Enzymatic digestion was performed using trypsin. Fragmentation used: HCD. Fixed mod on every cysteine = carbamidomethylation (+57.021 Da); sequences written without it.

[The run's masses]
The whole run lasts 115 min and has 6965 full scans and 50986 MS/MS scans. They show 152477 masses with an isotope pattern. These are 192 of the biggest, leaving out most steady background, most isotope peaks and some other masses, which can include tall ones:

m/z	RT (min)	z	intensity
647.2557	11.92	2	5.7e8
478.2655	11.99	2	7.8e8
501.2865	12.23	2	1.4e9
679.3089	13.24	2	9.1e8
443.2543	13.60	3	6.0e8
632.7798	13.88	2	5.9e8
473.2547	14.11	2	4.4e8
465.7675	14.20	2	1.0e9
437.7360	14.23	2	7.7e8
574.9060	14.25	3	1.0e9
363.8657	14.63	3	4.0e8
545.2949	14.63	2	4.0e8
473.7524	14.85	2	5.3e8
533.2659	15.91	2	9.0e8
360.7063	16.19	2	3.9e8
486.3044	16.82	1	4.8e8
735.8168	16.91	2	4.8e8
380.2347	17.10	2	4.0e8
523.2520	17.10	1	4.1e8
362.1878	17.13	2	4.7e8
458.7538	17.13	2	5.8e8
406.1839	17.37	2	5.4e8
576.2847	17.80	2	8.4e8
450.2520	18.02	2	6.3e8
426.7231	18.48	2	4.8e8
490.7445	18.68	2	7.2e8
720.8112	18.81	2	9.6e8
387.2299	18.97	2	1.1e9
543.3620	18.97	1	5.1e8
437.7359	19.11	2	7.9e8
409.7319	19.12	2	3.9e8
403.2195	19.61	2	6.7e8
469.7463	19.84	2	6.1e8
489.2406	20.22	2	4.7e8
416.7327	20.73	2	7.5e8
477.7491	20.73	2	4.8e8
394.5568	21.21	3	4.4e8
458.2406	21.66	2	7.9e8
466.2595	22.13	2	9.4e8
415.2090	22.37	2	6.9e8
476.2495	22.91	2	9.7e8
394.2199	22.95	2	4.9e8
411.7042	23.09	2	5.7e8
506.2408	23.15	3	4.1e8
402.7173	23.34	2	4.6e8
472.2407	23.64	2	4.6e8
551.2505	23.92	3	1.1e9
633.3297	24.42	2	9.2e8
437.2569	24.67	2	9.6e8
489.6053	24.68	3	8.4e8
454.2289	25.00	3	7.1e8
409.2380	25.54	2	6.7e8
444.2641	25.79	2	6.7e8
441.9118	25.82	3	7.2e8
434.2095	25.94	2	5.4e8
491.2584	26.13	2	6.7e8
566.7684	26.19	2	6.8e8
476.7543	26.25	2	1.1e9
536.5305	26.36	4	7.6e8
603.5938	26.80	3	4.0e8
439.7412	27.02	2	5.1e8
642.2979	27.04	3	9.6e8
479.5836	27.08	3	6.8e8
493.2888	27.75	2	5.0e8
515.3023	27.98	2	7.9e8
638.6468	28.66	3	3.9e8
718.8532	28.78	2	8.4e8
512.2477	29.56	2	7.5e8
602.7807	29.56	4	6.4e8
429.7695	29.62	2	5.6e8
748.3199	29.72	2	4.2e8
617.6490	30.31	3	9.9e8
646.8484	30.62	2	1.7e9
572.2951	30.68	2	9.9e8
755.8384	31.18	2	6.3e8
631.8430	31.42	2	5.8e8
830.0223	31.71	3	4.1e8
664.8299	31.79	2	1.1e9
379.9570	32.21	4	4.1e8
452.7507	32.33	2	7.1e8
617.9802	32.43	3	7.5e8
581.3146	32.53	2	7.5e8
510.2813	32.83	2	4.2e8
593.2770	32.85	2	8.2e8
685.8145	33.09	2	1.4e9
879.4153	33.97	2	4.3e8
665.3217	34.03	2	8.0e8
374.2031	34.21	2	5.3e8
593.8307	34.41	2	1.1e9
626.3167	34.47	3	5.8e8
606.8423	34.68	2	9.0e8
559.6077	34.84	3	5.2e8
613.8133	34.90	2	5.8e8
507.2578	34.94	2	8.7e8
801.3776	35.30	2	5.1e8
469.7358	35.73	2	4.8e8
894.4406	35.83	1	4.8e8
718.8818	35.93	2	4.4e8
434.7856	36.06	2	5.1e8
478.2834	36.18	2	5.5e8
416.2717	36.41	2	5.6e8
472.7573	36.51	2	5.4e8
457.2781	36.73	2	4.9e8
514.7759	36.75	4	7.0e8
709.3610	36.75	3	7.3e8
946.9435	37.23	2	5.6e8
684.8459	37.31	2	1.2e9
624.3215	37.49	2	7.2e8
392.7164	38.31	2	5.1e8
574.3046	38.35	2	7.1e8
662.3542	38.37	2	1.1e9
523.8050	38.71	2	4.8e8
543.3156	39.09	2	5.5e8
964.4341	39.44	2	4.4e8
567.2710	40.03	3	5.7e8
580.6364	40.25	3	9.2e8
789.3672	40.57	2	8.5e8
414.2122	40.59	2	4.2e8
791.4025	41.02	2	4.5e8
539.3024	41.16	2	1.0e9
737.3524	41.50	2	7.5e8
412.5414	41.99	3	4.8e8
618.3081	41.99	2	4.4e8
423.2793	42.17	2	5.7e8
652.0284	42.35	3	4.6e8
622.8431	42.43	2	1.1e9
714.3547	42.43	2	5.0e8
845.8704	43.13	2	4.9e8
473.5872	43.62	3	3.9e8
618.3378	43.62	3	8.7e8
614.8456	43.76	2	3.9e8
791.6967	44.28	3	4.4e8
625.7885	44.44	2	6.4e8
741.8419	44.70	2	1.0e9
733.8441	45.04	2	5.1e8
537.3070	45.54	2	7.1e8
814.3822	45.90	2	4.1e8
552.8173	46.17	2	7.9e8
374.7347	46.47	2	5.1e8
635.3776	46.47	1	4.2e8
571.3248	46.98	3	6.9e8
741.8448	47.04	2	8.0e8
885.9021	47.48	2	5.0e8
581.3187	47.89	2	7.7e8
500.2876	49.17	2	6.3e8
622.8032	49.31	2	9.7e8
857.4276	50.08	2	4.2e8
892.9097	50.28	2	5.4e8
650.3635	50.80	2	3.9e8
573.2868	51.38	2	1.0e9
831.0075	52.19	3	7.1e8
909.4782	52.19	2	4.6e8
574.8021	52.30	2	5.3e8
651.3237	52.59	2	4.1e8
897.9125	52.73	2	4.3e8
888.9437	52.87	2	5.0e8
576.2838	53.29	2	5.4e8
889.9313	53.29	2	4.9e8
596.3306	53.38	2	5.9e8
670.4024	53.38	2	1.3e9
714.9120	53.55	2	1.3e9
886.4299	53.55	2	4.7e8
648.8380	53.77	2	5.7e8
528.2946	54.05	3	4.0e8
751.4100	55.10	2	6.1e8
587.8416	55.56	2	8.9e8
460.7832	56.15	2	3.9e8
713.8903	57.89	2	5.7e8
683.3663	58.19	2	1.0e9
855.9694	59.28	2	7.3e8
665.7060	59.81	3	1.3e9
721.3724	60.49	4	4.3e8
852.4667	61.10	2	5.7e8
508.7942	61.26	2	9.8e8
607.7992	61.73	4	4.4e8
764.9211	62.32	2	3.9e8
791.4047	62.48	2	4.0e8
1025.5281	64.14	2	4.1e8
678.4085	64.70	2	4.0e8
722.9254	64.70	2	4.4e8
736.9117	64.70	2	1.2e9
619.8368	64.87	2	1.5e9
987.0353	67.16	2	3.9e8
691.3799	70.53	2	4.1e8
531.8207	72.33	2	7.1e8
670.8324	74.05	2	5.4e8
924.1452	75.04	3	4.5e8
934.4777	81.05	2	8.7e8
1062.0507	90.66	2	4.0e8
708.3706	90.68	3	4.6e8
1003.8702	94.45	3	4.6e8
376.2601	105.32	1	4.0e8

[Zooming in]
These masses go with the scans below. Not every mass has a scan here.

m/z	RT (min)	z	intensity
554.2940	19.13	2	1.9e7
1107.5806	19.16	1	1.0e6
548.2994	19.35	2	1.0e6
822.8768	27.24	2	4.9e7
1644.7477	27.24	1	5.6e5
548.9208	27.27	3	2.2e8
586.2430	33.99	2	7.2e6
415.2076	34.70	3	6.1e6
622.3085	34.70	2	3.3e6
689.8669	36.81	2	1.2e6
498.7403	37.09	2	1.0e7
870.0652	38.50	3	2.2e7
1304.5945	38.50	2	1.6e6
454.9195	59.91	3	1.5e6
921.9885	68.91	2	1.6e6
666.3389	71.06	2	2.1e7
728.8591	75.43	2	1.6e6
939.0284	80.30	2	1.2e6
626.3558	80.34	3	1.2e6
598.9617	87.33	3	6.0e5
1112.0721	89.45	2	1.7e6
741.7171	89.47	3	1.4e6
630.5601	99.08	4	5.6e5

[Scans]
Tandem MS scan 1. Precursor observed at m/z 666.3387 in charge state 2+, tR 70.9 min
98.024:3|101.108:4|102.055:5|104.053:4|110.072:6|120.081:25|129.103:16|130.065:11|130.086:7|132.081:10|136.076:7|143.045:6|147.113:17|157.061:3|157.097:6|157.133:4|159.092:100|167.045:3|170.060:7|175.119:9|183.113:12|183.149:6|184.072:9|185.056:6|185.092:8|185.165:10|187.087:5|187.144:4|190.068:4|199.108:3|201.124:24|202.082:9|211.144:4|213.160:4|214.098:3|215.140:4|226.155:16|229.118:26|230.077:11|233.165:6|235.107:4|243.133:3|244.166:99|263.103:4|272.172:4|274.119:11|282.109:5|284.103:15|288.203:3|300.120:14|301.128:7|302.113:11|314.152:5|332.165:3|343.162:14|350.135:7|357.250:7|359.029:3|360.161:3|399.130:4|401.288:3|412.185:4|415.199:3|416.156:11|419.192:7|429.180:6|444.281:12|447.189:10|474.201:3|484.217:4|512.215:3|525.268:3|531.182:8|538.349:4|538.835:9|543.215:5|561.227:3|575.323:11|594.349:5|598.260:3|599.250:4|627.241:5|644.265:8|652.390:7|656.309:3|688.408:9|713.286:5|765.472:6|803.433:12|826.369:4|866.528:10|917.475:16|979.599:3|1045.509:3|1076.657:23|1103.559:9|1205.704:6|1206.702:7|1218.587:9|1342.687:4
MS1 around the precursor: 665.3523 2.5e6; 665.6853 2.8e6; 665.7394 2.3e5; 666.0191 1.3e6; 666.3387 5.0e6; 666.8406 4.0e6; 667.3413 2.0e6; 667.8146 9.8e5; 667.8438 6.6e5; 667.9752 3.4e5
Possible peptides:
  IDWNDLMSIPK (0.99)
Peak identities: Imm-K (101.108); Imm-M (104.053); y1-H2O (129.103); y1-NH3 (130.086); y1 (147.113); Imm-W (159.092); int. IP-CO (183.149); a2 (201.124); int. IP (211.144); y2-H2O (226.155); b2 (229.118); y2 (244.166); int. DW-CO (274.119); int. WN (301.128); int. DW (302.113); int. LMS-H2O (314.152); int. LMS (332.165); int. NDL (343.162); y3 (357.250); int. DLM (360.161); b3 (415.199); int. DWN (416.156); y4 (444.281); int. DLMS (447.189); int. NDLM (474.201); b4-NH3 (512.215); int. DWND (531.182); y5 (575.323); b5-NH3 (627.241); b5 (644.265); y6 (688.408); y7 (803.433); y8 (917.475); y9 (1103.559); y10 (1218.587)
Likely also present: NDPSDFIEPLTLNHILR, charge 3, m/z 665.35; its peaks: y1 (175.119); b2 (230.077); y2 (288.203); y3 (401.288); y4 (538.349); y5 (652.390); y6 (765.472); y9 (1076.657); y10 (1205.704)

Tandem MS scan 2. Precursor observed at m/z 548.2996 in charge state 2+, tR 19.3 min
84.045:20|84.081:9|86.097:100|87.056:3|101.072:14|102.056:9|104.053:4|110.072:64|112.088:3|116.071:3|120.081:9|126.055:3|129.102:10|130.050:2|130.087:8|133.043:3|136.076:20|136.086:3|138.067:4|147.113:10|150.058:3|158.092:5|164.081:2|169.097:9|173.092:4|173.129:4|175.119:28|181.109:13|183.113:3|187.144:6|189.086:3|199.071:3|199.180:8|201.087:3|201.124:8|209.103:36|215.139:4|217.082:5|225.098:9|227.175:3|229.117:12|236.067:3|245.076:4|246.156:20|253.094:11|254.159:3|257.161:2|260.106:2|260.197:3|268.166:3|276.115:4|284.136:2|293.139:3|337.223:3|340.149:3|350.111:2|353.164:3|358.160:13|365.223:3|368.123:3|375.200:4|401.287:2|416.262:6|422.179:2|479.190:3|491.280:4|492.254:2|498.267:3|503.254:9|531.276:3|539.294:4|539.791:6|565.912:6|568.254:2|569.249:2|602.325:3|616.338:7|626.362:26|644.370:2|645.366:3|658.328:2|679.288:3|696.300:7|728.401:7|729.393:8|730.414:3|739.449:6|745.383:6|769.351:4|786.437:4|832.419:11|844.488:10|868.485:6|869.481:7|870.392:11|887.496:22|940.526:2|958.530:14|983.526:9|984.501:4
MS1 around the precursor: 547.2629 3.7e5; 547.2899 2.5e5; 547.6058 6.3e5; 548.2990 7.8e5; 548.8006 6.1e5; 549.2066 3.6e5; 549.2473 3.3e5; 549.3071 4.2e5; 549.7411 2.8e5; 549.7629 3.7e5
Possible peptides:
  HATAALDQLR (0.98)
Peak identities: Imm-Q-NH3 (84.045); Imm-L/I (86.097); Imm-Q (101.072); Imm-H (110.072); Imm-R-NH3 (112.088); y1-NH3 (158.092); int. AT (173.092); y1 (175.119); a2 (181.109); int. LD-CO (201.124); b2 (209.103); int. LD (229.117); y3 (416.262); p-H2O++ (539.294); p-NH3++ (539.791); y5-H2O (626.362); y5 (644.370); y8-H2O (869.481); y8 (887.496); y9-H2O (940.526); y9 (958.530)

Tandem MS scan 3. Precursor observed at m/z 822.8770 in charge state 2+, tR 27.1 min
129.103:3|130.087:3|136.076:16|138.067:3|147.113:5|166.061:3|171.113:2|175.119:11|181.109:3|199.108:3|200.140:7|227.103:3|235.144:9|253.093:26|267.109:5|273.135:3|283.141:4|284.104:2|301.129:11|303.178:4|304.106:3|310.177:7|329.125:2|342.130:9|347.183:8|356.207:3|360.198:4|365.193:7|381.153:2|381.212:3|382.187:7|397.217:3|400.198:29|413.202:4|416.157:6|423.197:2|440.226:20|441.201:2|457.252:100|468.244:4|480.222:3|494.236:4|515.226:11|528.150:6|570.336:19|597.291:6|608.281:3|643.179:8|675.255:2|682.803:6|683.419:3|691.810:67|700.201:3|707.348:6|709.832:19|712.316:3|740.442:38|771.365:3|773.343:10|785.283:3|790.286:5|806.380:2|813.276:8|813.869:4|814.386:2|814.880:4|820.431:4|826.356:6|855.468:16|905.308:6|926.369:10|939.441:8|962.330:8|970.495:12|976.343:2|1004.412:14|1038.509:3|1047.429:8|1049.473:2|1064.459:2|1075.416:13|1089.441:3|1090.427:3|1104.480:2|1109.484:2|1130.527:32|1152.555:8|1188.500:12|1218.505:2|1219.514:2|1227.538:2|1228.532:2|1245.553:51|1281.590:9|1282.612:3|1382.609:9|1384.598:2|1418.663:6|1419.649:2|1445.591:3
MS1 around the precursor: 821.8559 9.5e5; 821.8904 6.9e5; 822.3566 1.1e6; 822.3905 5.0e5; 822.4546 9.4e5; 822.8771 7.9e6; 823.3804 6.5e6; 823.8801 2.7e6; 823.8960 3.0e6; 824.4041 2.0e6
Possible peptides:
  VYHDCDDGIIPGQR (0.99)
Peak identities: Imm-Y (136.076); int. GI (171.113); y1 (175.119); a2 (235.144); int. HD (253.093); int. YH-CO (273.135); int. PGQ (283.141); int. YH (301.129); y2 (303.178); y3 (360.198); b3-H2O (382.187); b3 (400.198); int. YHD (416.157); y4-NH3 (440.226); y4 (457.252); b4 (515.226); int. HDCD (528.150); y5 (570.336); b5 (675.255); y12-H2O++ (682.803); y6 (683.419); y12++ (691.810); y7 (740.442); y13++ (773.343); b6 (790.286); p-H2O++ (813.869); y8 (855.468); b7 (905.308); b8 (962.330); y9 (970.495); b9 (1075.416); y10 (1130.527); b10 (1188.500); y11-H2O (1227.538); y11-NH3 (1228.532); y11 (1245.553); y12 (1382.609)
Likely also present: NIHENVLNDESAYK, charge 2, m/z 823.40; its peaks: y1 (147.113); y2 (310.177); b3 (365.193); y3 (381.212); y4 (468.244); b4 (494.236); y5 (597.291); b5 (608.281); b6 (707.348); y6 (712.316); b7 (820.431); y7 (826.356); y8 (939.441); y9 (1038.509); y10 (1152.555); y11 (1281.590); y12 (1418.663)

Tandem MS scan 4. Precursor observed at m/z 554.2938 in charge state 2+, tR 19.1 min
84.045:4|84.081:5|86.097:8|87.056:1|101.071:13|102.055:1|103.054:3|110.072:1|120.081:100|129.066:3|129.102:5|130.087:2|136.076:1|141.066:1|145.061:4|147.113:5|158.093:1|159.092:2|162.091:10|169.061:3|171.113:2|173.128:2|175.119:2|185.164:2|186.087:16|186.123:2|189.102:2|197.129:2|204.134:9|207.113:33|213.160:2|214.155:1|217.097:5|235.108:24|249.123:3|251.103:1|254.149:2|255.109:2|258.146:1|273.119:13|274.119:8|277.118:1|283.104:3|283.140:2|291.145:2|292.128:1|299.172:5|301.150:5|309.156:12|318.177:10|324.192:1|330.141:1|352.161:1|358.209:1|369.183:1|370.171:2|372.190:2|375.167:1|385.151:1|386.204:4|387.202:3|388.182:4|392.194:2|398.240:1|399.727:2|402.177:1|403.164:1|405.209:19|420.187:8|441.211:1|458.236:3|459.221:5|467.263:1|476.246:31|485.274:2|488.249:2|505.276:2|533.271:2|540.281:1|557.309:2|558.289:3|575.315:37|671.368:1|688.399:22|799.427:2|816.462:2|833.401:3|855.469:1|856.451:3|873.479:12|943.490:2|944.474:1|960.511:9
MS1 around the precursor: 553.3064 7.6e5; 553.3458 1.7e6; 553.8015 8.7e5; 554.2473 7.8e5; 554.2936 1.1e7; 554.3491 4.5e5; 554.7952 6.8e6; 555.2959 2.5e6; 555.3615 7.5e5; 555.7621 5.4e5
Possible peptides:
  FSGQIVASNGK (0.99)
Peak identities: Imm-Q-NH3 (84.045); Imm-K-NH3 (84.081); Imm-L/I (86.097); Imm-N (87.056); Imm-Q (101.071); Imm-F (120.081); y1-H2O (129.102); y1-NH3 (130.087); int. SG (145.061); y1 (147.113); int. GQ-CO (158.093); int. VA (171.113); int. IV-CO (185.164); int. GQ (186.087); y2-H2O (186.123); y2 (204.134); a2 (207.113); int. IV (213.160); b2-H2O (217.097); b2 (235.108); int. SGQ-H2O (255.109); int. VAS (258.146); int. SGQ (273.119); b3-H2O (274.119); b3 (292.128); int. GQI (299.172); y3-NH3 (301.150); y3 (318.177); int. ASNG (330.141); int. VASN (372.190); int. SGQI (386.204); y4-H2O (387.202); y4-NH3 (388.182); a4 (392.194); int. GQIV (398.240); y8-H2O++ (399.727); b4-H2O (402.177); b4-NH3 (403.164); y4 (405.209); b4 (420.187); y5-H2O (458.236); y5-NH3 (459.221); y5 (476.246); a5 (505.276); b5 (533.271); y6-H2O (557.309); y6-NH3 (558.289); y6 (575.315); y7-NH3 (671.368); y7 (688.399); y8-NH3 (799.427); y8 (816.462); y9-H2O (855.469); y9-NH3 (856.451); y9 (873.479); y10-NH3 (943.490); y10 (960.511)

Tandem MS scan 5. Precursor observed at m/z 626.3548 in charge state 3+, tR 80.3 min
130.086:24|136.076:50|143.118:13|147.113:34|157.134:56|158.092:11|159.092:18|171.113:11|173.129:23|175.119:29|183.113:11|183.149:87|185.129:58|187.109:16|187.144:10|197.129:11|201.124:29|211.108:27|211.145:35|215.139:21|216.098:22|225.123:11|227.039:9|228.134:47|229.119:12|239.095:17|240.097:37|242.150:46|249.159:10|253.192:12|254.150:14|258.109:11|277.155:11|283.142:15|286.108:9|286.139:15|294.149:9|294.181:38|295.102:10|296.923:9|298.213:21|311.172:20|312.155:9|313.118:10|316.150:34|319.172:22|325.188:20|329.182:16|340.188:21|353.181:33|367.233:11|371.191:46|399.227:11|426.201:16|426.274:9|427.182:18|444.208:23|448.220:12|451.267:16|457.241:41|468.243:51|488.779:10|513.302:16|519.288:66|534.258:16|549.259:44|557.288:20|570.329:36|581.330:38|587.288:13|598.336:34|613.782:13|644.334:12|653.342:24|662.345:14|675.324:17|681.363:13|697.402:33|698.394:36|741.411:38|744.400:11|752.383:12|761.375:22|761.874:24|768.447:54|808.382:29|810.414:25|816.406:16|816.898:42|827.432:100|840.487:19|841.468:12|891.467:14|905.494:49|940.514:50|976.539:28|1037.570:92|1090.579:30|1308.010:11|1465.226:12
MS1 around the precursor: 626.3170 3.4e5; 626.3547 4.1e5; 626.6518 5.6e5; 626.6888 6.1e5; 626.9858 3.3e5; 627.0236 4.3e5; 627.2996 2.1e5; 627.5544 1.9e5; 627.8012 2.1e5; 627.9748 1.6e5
Possible peptides:
  ALLQSLDVPIEQLYFK (0.99)
Peak identities: y1-NH3 (130.086); Imm-Y (136.076); y1 (147.113); a2 (157.134); b2 (185.129); y2-NH3 (277.155); y2 (294.181); b3 (298.213); int. LQS-H2O (311.172); int. DVP (312.155); int. SLD (316.150); int. LQS (329.182); int. PIE (340.188); int. IEQ-H2O (353.181); int. IEQ (371.191); b4 (426.274); int. QSLD (444.208); y3 (457.241); int. PIEQ (468.243); b5 (513.302); y8++ (519.288); int. EQLY (534.258); y4 (570.329); int. PIEQL (581.330); y5-NH3 (681.363); y5 (698.394); b7 (741.411); y6 (827.432); b8 (840.487); y7 (940.514); y8 (1037.570)
Likely also present: VQQTDSQNAHAVFYLR, charge 3, m/z 626.32; its peaks: y1 (175.119); b2 (228.134); y3 (451.267); y4 (598.336); y5 (697.402); y6 (768.447); y8 (976.539); y9 (1090.579)

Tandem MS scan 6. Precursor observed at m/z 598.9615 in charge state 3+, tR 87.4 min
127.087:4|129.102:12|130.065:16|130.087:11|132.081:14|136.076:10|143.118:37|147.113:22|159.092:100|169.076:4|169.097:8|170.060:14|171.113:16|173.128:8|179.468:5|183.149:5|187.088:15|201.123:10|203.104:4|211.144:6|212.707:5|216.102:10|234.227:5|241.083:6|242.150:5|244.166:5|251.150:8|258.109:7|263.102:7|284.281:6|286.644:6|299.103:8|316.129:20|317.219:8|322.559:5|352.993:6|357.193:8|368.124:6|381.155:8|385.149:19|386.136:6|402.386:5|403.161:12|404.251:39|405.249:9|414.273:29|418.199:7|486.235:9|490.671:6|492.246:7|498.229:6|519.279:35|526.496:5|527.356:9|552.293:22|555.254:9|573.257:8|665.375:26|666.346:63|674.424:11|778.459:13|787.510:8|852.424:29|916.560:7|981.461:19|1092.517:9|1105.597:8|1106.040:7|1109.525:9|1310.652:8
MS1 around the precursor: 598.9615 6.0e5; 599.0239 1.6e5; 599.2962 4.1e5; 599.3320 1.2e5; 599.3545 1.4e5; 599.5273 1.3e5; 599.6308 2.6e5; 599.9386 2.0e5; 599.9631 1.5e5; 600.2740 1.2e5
Possible peptides:
  AVWESIQEWFDSGIK (0.99)
Peak identities: y1-H2O (129.102); y1-NH3 (130.087); a2 (143.118); y1 (147.113); Imm-W (159.092); b2 (171.113); int. SI-CO (173.128); int. SI (201.123); int. IQ (242.150); int. QE (258.109); int. FD (263.102); int. WE (316.129); y3 (317.219); b3 (357.193); int. WES-H2O (385.149); int. WES (403.161); y4 (404.251); y7-NH3++ (418.199); b4 (486.235); y5 (519.279); b5-H2O (555.254); y6 (666.346); y7 (852.424); y8 (981.461); y9 (1109.525)

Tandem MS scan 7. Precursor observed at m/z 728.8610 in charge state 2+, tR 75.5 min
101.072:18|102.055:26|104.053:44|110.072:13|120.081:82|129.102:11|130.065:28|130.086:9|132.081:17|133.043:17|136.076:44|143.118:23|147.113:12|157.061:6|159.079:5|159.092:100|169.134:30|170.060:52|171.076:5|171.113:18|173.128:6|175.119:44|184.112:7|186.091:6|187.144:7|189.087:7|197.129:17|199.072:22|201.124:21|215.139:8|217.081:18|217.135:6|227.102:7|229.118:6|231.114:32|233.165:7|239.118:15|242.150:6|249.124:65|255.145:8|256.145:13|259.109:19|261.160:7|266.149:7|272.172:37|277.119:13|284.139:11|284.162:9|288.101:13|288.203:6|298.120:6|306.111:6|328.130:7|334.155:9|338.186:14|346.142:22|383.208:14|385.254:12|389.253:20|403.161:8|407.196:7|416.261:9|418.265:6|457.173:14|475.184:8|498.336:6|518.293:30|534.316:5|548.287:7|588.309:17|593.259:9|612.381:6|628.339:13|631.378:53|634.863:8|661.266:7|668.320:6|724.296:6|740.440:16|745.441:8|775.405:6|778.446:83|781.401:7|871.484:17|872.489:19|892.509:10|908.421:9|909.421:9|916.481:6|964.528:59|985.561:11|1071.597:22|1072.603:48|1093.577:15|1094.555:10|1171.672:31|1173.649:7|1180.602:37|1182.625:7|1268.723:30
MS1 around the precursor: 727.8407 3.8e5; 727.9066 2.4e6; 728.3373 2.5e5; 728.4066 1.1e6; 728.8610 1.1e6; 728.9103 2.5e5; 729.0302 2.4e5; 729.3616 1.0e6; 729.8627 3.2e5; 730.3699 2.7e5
Possible peptides:
  EFSEWFIETLR (0.99)
Peak identities: a1 (102.055); Imm-F (120.081); Imm-W (159.092); y1 (175.119); a2 (249.124); b2-H2O (259.109); b2 (277.119); y2 (288.203); b3-H2O (346.142); y3 (389.253); int. SEW (403.161); b4-H2O (475.184); y4 (518.293); y5 (631.378); b5-H2O (661.266); y6 (778.446); y7 (964.528); y8 (1093.577); y9 (1180.602)
Likely also present: WPVSLMQNLLPR, charge 2, m/z 727.40; its peaks: y2 (272.172); b2 (284.139); b3 (383.208); y3 (385.254); y5 (612.381); y6 (740.440); y7 (871.484); y9 (1071.597)

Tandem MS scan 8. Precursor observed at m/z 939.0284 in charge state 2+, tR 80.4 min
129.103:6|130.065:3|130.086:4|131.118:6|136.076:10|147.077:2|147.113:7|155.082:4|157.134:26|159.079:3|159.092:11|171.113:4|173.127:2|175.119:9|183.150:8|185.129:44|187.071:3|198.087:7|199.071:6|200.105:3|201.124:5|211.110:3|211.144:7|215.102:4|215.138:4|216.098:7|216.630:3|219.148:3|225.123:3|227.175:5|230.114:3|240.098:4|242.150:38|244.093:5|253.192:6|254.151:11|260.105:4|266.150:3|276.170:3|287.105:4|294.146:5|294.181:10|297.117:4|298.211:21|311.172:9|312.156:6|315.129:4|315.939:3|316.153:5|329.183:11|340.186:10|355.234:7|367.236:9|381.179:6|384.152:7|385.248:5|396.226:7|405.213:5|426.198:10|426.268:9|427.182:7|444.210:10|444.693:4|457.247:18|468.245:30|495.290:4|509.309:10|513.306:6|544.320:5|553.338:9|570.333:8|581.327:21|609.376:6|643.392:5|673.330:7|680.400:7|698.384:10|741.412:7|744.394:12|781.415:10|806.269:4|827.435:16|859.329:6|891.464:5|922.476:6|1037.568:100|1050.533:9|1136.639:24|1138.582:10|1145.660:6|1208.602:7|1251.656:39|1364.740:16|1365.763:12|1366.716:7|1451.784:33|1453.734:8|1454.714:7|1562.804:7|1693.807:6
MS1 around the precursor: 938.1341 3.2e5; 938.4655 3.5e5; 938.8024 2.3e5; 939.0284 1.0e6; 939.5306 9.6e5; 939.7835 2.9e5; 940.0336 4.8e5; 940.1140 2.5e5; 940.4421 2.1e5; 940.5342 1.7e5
The same neutral mass as scan 5, in a different charge state and at about the same time. Shared peaks include scan 5's b7, y1, y2, y3, y4, y5, y6 and y8.
Possible peptides:
  ALLQSLDVPIEQLYFK (0.99)
Peak identities: y1-H2O (129.103); y1-NH3 (130.086); Imm-Y (136.076); y1 (147.113); a2 (157.134); int. SL-CO (173.127); int. PI-CO (183.150); b2 (185.129); int. QS-H2O (198.087); int. SL (201.124); int. PI (211.144); int. DV (215.102); int. QS (216.098); int. LL (227.175); int. LQ (242.150); y2-H2O (276.170); y2 (294.181); b3 (298.211); int. LQS-H2O (311.172); int. DVP (312.156); int. SLD (316.153); int. LQS (329.183); int. PIE (340.186); int. LLQ (355.234); int. QLY (405.213); b4 (426.268); int. QSLD (444.210); y3 (457.247); int. PIEQ (468.245); b5-H2O (495.290); b5 (513.306); y4 (570.333); int. PIEQL (581.327); y5 (698.384); b7 (741.412); int. PIEQLY (744.394); y13-H2O++ (781.415); y6 (827.435); y8 (1037.568); y9 (1136.639); y10 (1251.656); y11 (1364.740); y12 (1451.784); y13-NH3 (1562.804)
Likely also present: DAQSYPGLQLVWSSAASGANLNSFATR, charge 3, m/z 937.80; its peaks: y1 (175.119); b2 (187.071); b3 (315.129); y8 (922.476); y10 (1050.533); y12 (1208.602)

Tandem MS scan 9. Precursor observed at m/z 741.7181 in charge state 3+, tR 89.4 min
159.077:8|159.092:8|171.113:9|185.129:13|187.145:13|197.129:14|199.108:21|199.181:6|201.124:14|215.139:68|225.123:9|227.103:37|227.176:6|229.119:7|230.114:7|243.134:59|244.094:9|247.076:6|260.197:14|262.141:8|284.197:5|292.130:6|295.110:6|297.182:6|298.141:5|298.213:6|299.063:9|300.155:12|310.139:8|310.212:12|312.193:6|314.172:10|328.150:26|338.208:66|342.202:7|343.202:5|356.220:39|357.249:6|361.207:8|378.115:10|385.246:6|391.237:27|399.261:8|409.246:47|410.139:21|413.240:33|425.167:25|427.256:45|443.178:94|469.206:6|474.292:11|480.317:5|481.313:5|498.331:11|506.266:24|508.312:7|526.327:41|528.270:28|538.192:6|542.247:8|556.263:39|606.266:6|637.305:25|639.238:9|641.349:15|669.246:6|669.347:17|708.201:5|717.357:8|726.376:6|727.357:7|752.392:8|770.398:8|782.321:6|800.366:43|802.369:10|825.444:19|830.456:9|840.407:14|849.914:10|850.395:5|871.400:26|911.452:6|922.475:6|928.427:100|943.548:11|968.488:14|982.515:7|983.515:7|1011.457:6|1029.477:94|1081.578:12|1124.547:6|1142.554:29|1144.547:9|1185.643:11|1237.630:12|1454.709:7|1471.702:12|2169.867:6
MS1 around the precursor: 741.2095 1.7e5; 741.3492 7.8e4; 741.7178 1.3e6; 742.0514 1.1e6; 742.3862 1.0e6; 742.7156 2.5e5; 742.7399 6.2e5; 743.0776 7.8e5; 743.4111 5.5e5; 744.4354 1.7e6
Possible peptides:
  ELLAVPETDLLTGAYMDMLK (0.99)
Peak identities: int. TG (159.077); int. AV (171.113); int. LA (185.129); int. VP (197.129); int. PE-CO (199.108); int. LL-CO (199.181); int. DL-CO (201.124); a2 (215.139); b2-H2O (225.123); int. PE (227.103); int. LL (227.176); int. DL (229.119); int. TGA (230.114); b2 (243.134); int. MD (247.076); y2 (260.197); int. LAV (284.197); int. GAY (292.130); int. YM (295.110); int. LLA (298.213); int. PET-H2O (310.139); int. PET (328.150); b3-H2O (338.208); int. DLL (342.202); b3 (356.220); int. MDM (378.115); int. LLTG (385.246); y3 (391.237); a4 (399.261); b4-H2O (409.246); int. YMD (410.139); b4 (427.256); int. PETD (443.178); a5 (498.331); y4 (506.266); b5-H2O (508.312); b5 (526.327); int. PETDL (556.263); y5 (637.305); int. PETDLL (669.347); y13-H2O++ (727.357); y6 (800.366); y15-H2O++ (840.407); y7 (871.400); y8 (928.427); b9 (968.488); y9-H2O (1011.457); y9 (1029.477); b10 (1081.578); y10-H2O (1124.547); y10 (1142.554); y11-H2O (1237.630); y13-NH3 (1454.709); y13 (1471.702)

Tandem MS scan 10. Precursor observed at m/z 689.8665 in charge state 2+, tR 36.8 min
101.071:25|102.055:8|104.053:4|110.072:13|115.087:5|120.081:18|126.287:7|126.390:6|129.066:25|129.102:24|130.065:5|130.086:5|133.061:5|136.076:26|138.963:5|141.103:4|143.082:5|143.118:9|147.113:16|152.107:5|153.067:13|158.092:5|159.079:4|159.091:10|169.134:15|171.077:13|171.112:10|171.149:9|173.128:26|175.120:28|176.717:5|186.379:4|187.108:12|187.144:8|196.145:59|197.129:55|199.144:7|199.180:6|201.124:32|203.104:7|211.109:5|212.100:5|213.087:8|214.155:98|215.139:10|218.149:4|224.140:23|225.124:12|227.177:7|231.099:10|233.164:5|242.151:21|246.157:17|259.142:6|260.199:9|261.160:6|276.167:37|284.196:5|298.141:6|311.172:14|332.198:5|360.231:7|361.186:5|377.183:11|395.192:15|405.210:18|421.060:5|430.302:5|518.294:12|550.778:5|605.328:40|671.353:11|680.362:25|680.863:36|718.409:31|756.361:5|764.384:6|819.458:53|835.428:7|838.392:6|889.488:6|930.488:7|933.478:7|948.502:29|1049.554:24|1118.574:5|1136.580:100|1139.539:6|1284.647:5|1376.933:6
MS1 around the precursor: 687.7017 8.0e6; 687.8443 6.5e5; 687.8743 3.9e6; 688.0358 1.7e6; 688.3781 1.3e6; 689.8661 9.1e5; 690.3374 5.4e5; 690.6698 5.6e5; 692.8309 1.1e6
Possible peptides:
  QISTETLSIETR isolated at M+1 (0.99)
Peak identities: a1 (101.071); Imm-E (102.055); y1-NH3 (158.092); int. IS-CO (173.128); y1 (175.120); int. TL-CO (187.144); int. TL-H2O (197.129); int. IS (201.124); int. TE-CO (203.104); int. TE-H2O (213.087); a2 (214.155); int. TL (215.139); b2-H2O (224.140); b2-NH3 (225.124); int. TE (231.099); b2 (242.151); y2-NH3 (259.142); y2 (276.167); b3-H2O (311.172); y3 (405.210); y4 (518.294); y5 (605.328); p-H2O++ (680.362); p-NH3++ (680.863); y6 (718.409); y7 (819.458); y8-H2O (930.488); y8 (948.502); y9 (1049.554); y10-H2O (1118.574); y10 (1136.580)

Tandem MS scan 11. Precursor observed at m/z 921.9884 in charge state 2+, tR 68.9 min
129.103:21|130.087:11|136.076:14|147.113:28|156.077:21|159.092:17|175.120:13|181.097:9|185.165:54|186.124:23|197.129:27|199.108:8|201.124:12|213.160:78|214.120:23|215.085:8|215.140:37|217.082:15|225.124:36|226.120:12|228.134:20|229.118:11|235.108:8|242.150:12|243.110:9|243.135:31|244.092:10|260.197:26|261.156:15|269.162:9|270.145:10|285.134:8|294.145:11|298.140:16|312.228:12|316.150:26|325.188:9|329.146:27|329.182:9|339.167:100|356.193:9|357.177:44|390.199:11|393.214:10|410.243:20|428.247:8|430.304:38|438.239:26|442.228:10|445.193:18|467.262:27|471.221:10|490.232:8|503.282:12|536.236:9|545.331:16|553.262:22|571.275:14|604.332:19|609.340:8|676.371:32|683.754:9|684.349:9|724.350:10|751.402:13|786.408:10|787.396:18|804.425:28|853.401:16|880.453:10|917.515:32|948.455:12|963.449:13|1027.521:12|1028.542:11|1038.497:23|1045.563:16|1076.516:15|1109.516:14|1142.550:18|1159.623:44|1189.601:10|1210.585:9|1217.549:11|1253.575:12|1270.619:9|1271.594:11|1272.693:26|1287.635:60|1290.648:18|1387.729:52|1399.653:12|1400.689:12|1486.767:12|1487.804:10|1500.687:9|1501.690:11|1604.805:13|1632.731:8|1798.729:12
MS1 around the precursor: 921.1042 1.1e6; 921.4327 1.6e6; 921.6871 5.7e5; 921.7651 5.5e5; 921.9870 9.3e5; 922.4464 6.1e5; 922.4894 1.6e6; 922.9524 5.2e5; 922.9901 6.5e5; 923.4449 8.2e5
Possible peptides:
  ELNVDLNQLQMDGILK (0.99)
Peak identities: y1-H2O (129.103); y1-NH3 (130.087); y1 (147.113); a2 (215.140); b2-H2O (225.124); b2 (243.135); y2 (260.197); int. NVD (329.146); a3 (329.182); b3-H2O (339.167); int. LNQ (356.193); b3 (357.177); y4 (430.304); b4-H2O (438.239); int. LNVD (442.228); int. DLNQ (471.221); y5 (545.331); b5-H2O (553.262); b5 (571.275); y6 (676.371); y7-NH3 (787.396); y7 (804.425); y8 (917.515); y9-NH3 (1028.542); y9 (1045.563); y10 (1159.623); y11 (1272.693); y12 (1387.729)

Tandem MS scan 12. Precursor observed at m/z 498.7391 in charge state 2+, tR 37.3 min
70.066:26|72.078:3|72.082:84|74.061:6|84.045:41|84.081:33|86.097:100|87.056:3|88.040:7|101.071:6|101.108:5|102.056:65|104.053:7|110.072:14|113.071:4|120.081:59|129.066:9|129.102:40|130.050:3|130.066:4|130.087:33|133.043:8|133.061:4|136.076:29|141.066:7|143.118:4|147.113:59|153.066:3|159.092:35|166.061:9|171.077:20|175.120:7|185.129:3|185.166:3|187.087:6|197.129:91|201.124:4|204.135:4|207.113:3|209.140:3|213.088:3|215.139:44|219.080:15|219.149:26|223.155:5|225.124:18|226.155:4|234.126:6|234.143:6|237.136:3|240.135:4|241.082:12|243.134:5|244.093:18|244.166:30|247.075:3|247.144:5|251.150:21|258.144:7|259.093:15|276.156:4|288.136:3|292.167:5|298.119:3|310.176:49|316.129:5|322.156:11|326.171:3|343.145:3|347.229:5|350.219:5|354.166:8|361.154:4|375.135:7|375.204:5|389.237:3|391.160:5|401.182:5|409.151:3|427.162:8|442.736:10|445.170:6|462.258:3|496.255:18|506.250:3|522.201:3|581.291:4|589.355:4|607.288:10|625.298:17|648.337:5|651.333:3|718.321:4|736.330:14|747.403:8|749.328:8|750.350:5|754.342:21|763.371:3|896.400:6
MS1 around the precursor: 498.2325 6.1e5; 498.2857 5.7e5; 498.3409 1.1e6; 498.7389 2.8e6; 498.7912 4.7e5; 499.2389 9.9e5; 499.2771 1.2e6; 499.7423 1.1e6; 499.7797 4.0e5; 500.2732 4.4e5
Possible peptides:
  ELEEWYK (0.99)
Peak identities: Imm-E-H2O (84.045); Imm-K-NH3 (84.081); Imm-L/I (86.097); Imm-K (101.108); a1 (102.056); y1-H2O (129.102); y1-NH3 (130.087); Imm-Y (136.076); y1 (147.113); Imm-W (159.092); a2 (215.139); b2-H2O (225.124); b2 (243.134); y2-H2O (292.167); y2 (310.176); b3-H2O (354.166); int. EEW-H2O (427.162); int. EEW (445.170); y3 (496.255); y4-H2O (607.288); y4 (625.298); y5-H2O (736.330); y5 (754.342)

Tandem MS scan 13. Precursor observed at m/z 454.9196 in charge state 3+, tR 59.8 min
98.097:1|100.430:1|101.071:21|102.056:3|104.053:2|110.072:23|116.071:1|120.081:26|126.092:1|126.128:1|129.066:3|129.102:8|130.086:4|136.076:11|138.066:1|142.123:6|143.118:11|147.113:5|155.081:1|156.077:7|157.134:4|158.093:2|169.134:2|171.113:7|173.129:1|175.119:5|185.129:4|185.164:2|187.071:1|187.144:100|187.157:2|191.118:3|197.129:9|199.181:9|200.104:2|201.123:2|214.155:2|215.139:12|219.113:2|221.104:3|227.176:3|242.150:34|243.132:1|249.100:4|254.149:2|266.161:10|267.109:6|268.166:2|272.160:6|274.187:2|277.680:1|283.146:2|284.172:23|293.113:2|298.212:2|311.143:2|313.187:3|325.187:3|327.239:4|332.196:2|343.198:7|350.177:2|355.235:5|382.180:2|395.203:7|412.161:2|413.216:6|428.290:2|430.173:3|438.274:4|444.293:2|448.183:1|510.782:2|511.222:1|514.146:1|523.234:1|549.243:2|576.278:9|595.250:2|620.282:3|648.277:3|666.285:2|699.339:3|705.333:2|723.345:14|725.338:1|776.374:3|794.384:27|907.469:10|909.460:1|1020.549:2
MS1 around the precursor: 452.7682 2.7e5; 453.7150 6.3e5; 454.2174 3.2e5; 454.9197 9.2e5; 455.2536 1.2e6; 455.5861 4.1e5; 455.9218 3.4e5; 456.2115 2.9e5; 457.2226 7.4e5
Possible peptides:
  TLGALIAFYEHK (0.99)
Peak identities: int. GA-CO (101.071); Imm-E (102.056); Imm-H (110.072); Imm-F (120.081); int. GA (129.066); y1-H2O (129.102); y1-NH3 (130.086); Imm-Y (136.076); int. LG-CO (143.118); y1 (147.113); int. AL-CO (157.134); int. LG (171.113); int. AL (185.129); a2 (187.144); int. AF-CO (191.118); b2-H2O (197.129); int. LI-CO (199.181); b2 (215.139); int. AF (219.113); int. LI (227.176); int. LGA (242.150); int. EH-H2O (249.100); b3-H2O (254.149); y2-H2O (266.161); int. EH (267.109); b3 (272.160); y2 (284.172); int. YE (293.113); int. ALI (298.212); b4-H2O (325.187); int. IAF (332.196); b4 (343.198); int. LGAL (355.235); int. AFY (382.180); y3-H2O (395.203); int. YEH-H2O (412.161); y3 (413.216); int. YEH (430.173); b5-H2O (438.274); y8++ (510.782); int. AFYE (511.222); y4 (576.278); y5-H2O (705.333); y5 (723.345); y6-H2O (776.374); y6 (794.384); y7 (907.469); y8 (1020.549)

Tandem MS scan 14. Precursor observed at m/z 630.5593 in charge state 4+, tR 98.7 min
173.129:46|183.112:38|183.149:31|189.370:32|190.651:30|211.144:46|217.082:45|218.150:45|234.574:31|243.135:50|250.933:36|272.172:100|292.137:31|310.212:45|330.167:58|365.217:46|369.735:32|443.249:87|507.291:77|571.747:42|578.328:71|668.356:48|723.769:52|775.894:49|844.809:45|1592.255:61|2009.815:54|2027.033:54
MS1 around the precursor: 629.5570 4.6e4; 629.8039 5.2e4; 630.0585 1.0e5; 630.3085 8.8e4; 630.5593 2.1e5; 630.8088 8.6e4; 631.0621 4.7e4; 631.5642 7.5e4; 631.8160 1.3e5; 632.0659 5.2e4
Possible peptides: unidentified

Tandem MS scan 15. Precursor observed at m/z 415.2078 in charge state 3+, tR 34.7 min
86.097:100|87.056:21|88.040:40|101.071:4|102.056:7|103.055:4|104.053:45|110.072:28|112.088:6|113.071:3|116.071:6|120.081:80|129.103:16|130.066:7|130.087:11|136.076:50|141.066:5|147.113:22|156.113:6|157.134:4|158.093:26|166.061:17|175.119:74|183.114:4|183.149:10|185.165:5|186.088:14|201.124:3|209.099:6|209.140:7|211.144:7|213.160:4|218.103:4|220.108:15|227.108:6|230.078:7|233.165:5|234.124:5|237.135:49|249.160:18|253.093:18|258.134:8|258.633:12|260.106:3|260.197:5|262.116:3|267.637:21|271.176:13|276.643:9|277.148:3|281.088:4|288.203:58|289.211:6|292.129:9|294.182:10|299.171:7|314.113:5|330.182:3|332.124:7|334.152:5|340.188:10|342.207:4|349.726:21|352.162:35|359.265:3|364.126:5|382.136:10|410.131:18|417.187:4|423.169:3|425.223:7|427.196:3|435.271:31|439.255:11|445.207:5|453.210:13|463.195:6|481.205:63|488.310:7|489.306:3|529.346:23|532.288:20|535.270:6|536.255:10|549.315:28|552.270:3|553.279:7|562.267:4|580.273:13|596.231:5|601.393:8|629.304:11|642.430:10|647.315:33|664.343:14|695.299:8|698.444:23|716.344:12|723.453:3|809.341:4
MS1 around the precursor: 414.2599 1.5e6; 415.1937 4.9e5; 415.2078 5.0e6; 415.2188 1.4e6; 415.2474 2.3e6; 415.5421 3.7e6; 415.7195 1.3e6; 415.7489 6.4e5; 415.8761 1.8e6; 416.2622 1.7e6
Possible peptides:
  VHDEVDNFLR (0.99)
Peak identities: Imm-L/I (86.097); Imm-N (87.056); Imm-D (88.040); Imm-E (102.056); Imm-H (110.072); Imm-R-NH3 (112.088); Imm-F (120.081); y1-NH3 (158.093); y1 (175.119); a2 (209.140); int. DN (230.078); b2 (237.135); int. HD (253.093); y2-NH3 (271.176); y2 (288.203); b3-H2O (334.152); b3 (352.162); int. HDE-H2O (364.126); int. HDE (382.136); y3 (435.271); a4 (453.210); b4-H2O (463.195); b4 (481.205); y4-NH3 (532.288); y4 (549.315); b5-H2O (562.267); b5 (580.273); y5-NH3 (647.315); y5 (664.343); b6 (695.299); b7 (809.341)
Likely also present: MPIEVLK, charge 2, m/z 415.25; its peaks: y1 (147.113); y2 (260.197); y3 (359.265); y4 (488.310); y5 (601.393); y6 (698.444)

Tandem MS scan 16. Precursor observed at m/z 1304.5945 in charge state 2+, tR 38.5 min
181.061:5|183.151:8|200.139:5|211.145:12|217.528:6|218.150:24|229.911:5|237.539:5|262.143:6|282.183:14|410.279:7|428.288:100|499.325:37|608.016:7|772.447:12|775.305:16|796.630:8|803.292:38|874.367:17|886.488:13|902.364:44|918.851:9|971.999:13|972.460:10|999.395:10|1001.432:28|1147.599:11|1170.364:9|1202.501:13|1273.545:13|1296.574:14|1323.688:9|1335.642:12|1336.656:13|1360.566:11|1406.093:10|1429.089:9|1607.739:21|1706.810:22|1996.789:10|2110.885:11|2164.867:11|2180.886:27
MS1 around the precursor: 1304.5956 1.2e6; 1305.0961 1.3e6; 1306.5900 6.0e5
Possible peptides:
  YDASNDHVVSNASCTTNCLAPLAK (0.99)
Peak identities: int. PL-CO (183.151); y2-H2O (200.139); int. PL (211.145); y2 (218.150); int. LAP (282.183); y4-H2O (410.279); y4 (428.288); y5 (499.325); y7 (772.447); a7 (775.305); b7 (803.292); a8 (874.367); y8 (886.488); b8 (902.364); b9 (1001.432); b11 (1202.501); b12 (1273.545); y12 (1335.642); y12 iso1 (1336.656); b13 (1360.566); y15 (1607.739); y16 (1706.810); b18 (1996.789); b20 (2180.886)

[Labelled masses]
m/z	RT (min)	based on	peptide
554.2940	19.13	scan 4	FSGQIVASNGK
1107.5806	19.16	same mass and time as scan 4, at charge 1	FSGQIVASNGK
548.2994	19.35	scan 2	HATAALDQLR
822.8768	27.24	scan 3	VYHDCDDGIIPGQR
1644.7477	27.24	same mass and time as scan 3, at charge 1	VYHDCDDGIIPGQR
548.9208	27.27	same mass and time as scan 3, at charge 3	VYHDCDDGIIPGQR
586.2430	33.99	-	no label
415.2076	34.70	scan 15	VHDEVDNFLR
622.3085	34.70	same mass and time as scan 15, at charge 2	VHDEVDNFLR
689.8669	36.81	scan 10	QISTETLSIETR isolated at M+1
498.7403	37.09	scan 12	ELEEWYK
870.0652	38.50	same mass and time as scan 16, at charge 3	YDASNDHVVSNASCTTNCLAPLAK
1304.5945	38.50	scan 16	YDASNDHVVSNASCTTNCLAPLAK
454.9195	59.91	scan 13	TLGALIAFYEHK
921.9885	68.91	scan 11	ELNVDLNQLQMDGILK
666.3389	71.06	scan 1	IDWNDLMSIPK
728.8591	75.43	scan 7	EFSEWFIETLR
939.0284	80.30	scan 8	ALLQSLDVPIEQLYFK
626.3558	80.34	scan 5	ALLQSLDVPIEQLYFK
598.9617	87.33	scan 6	AVWESIQEWFDSGIK
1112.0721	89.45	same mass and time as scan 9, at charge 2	ELLAVPETDLLTGAYMDMLK
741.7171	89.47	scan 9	ELLAVPETDLLTGAYMDMLK
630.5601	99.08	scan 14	no label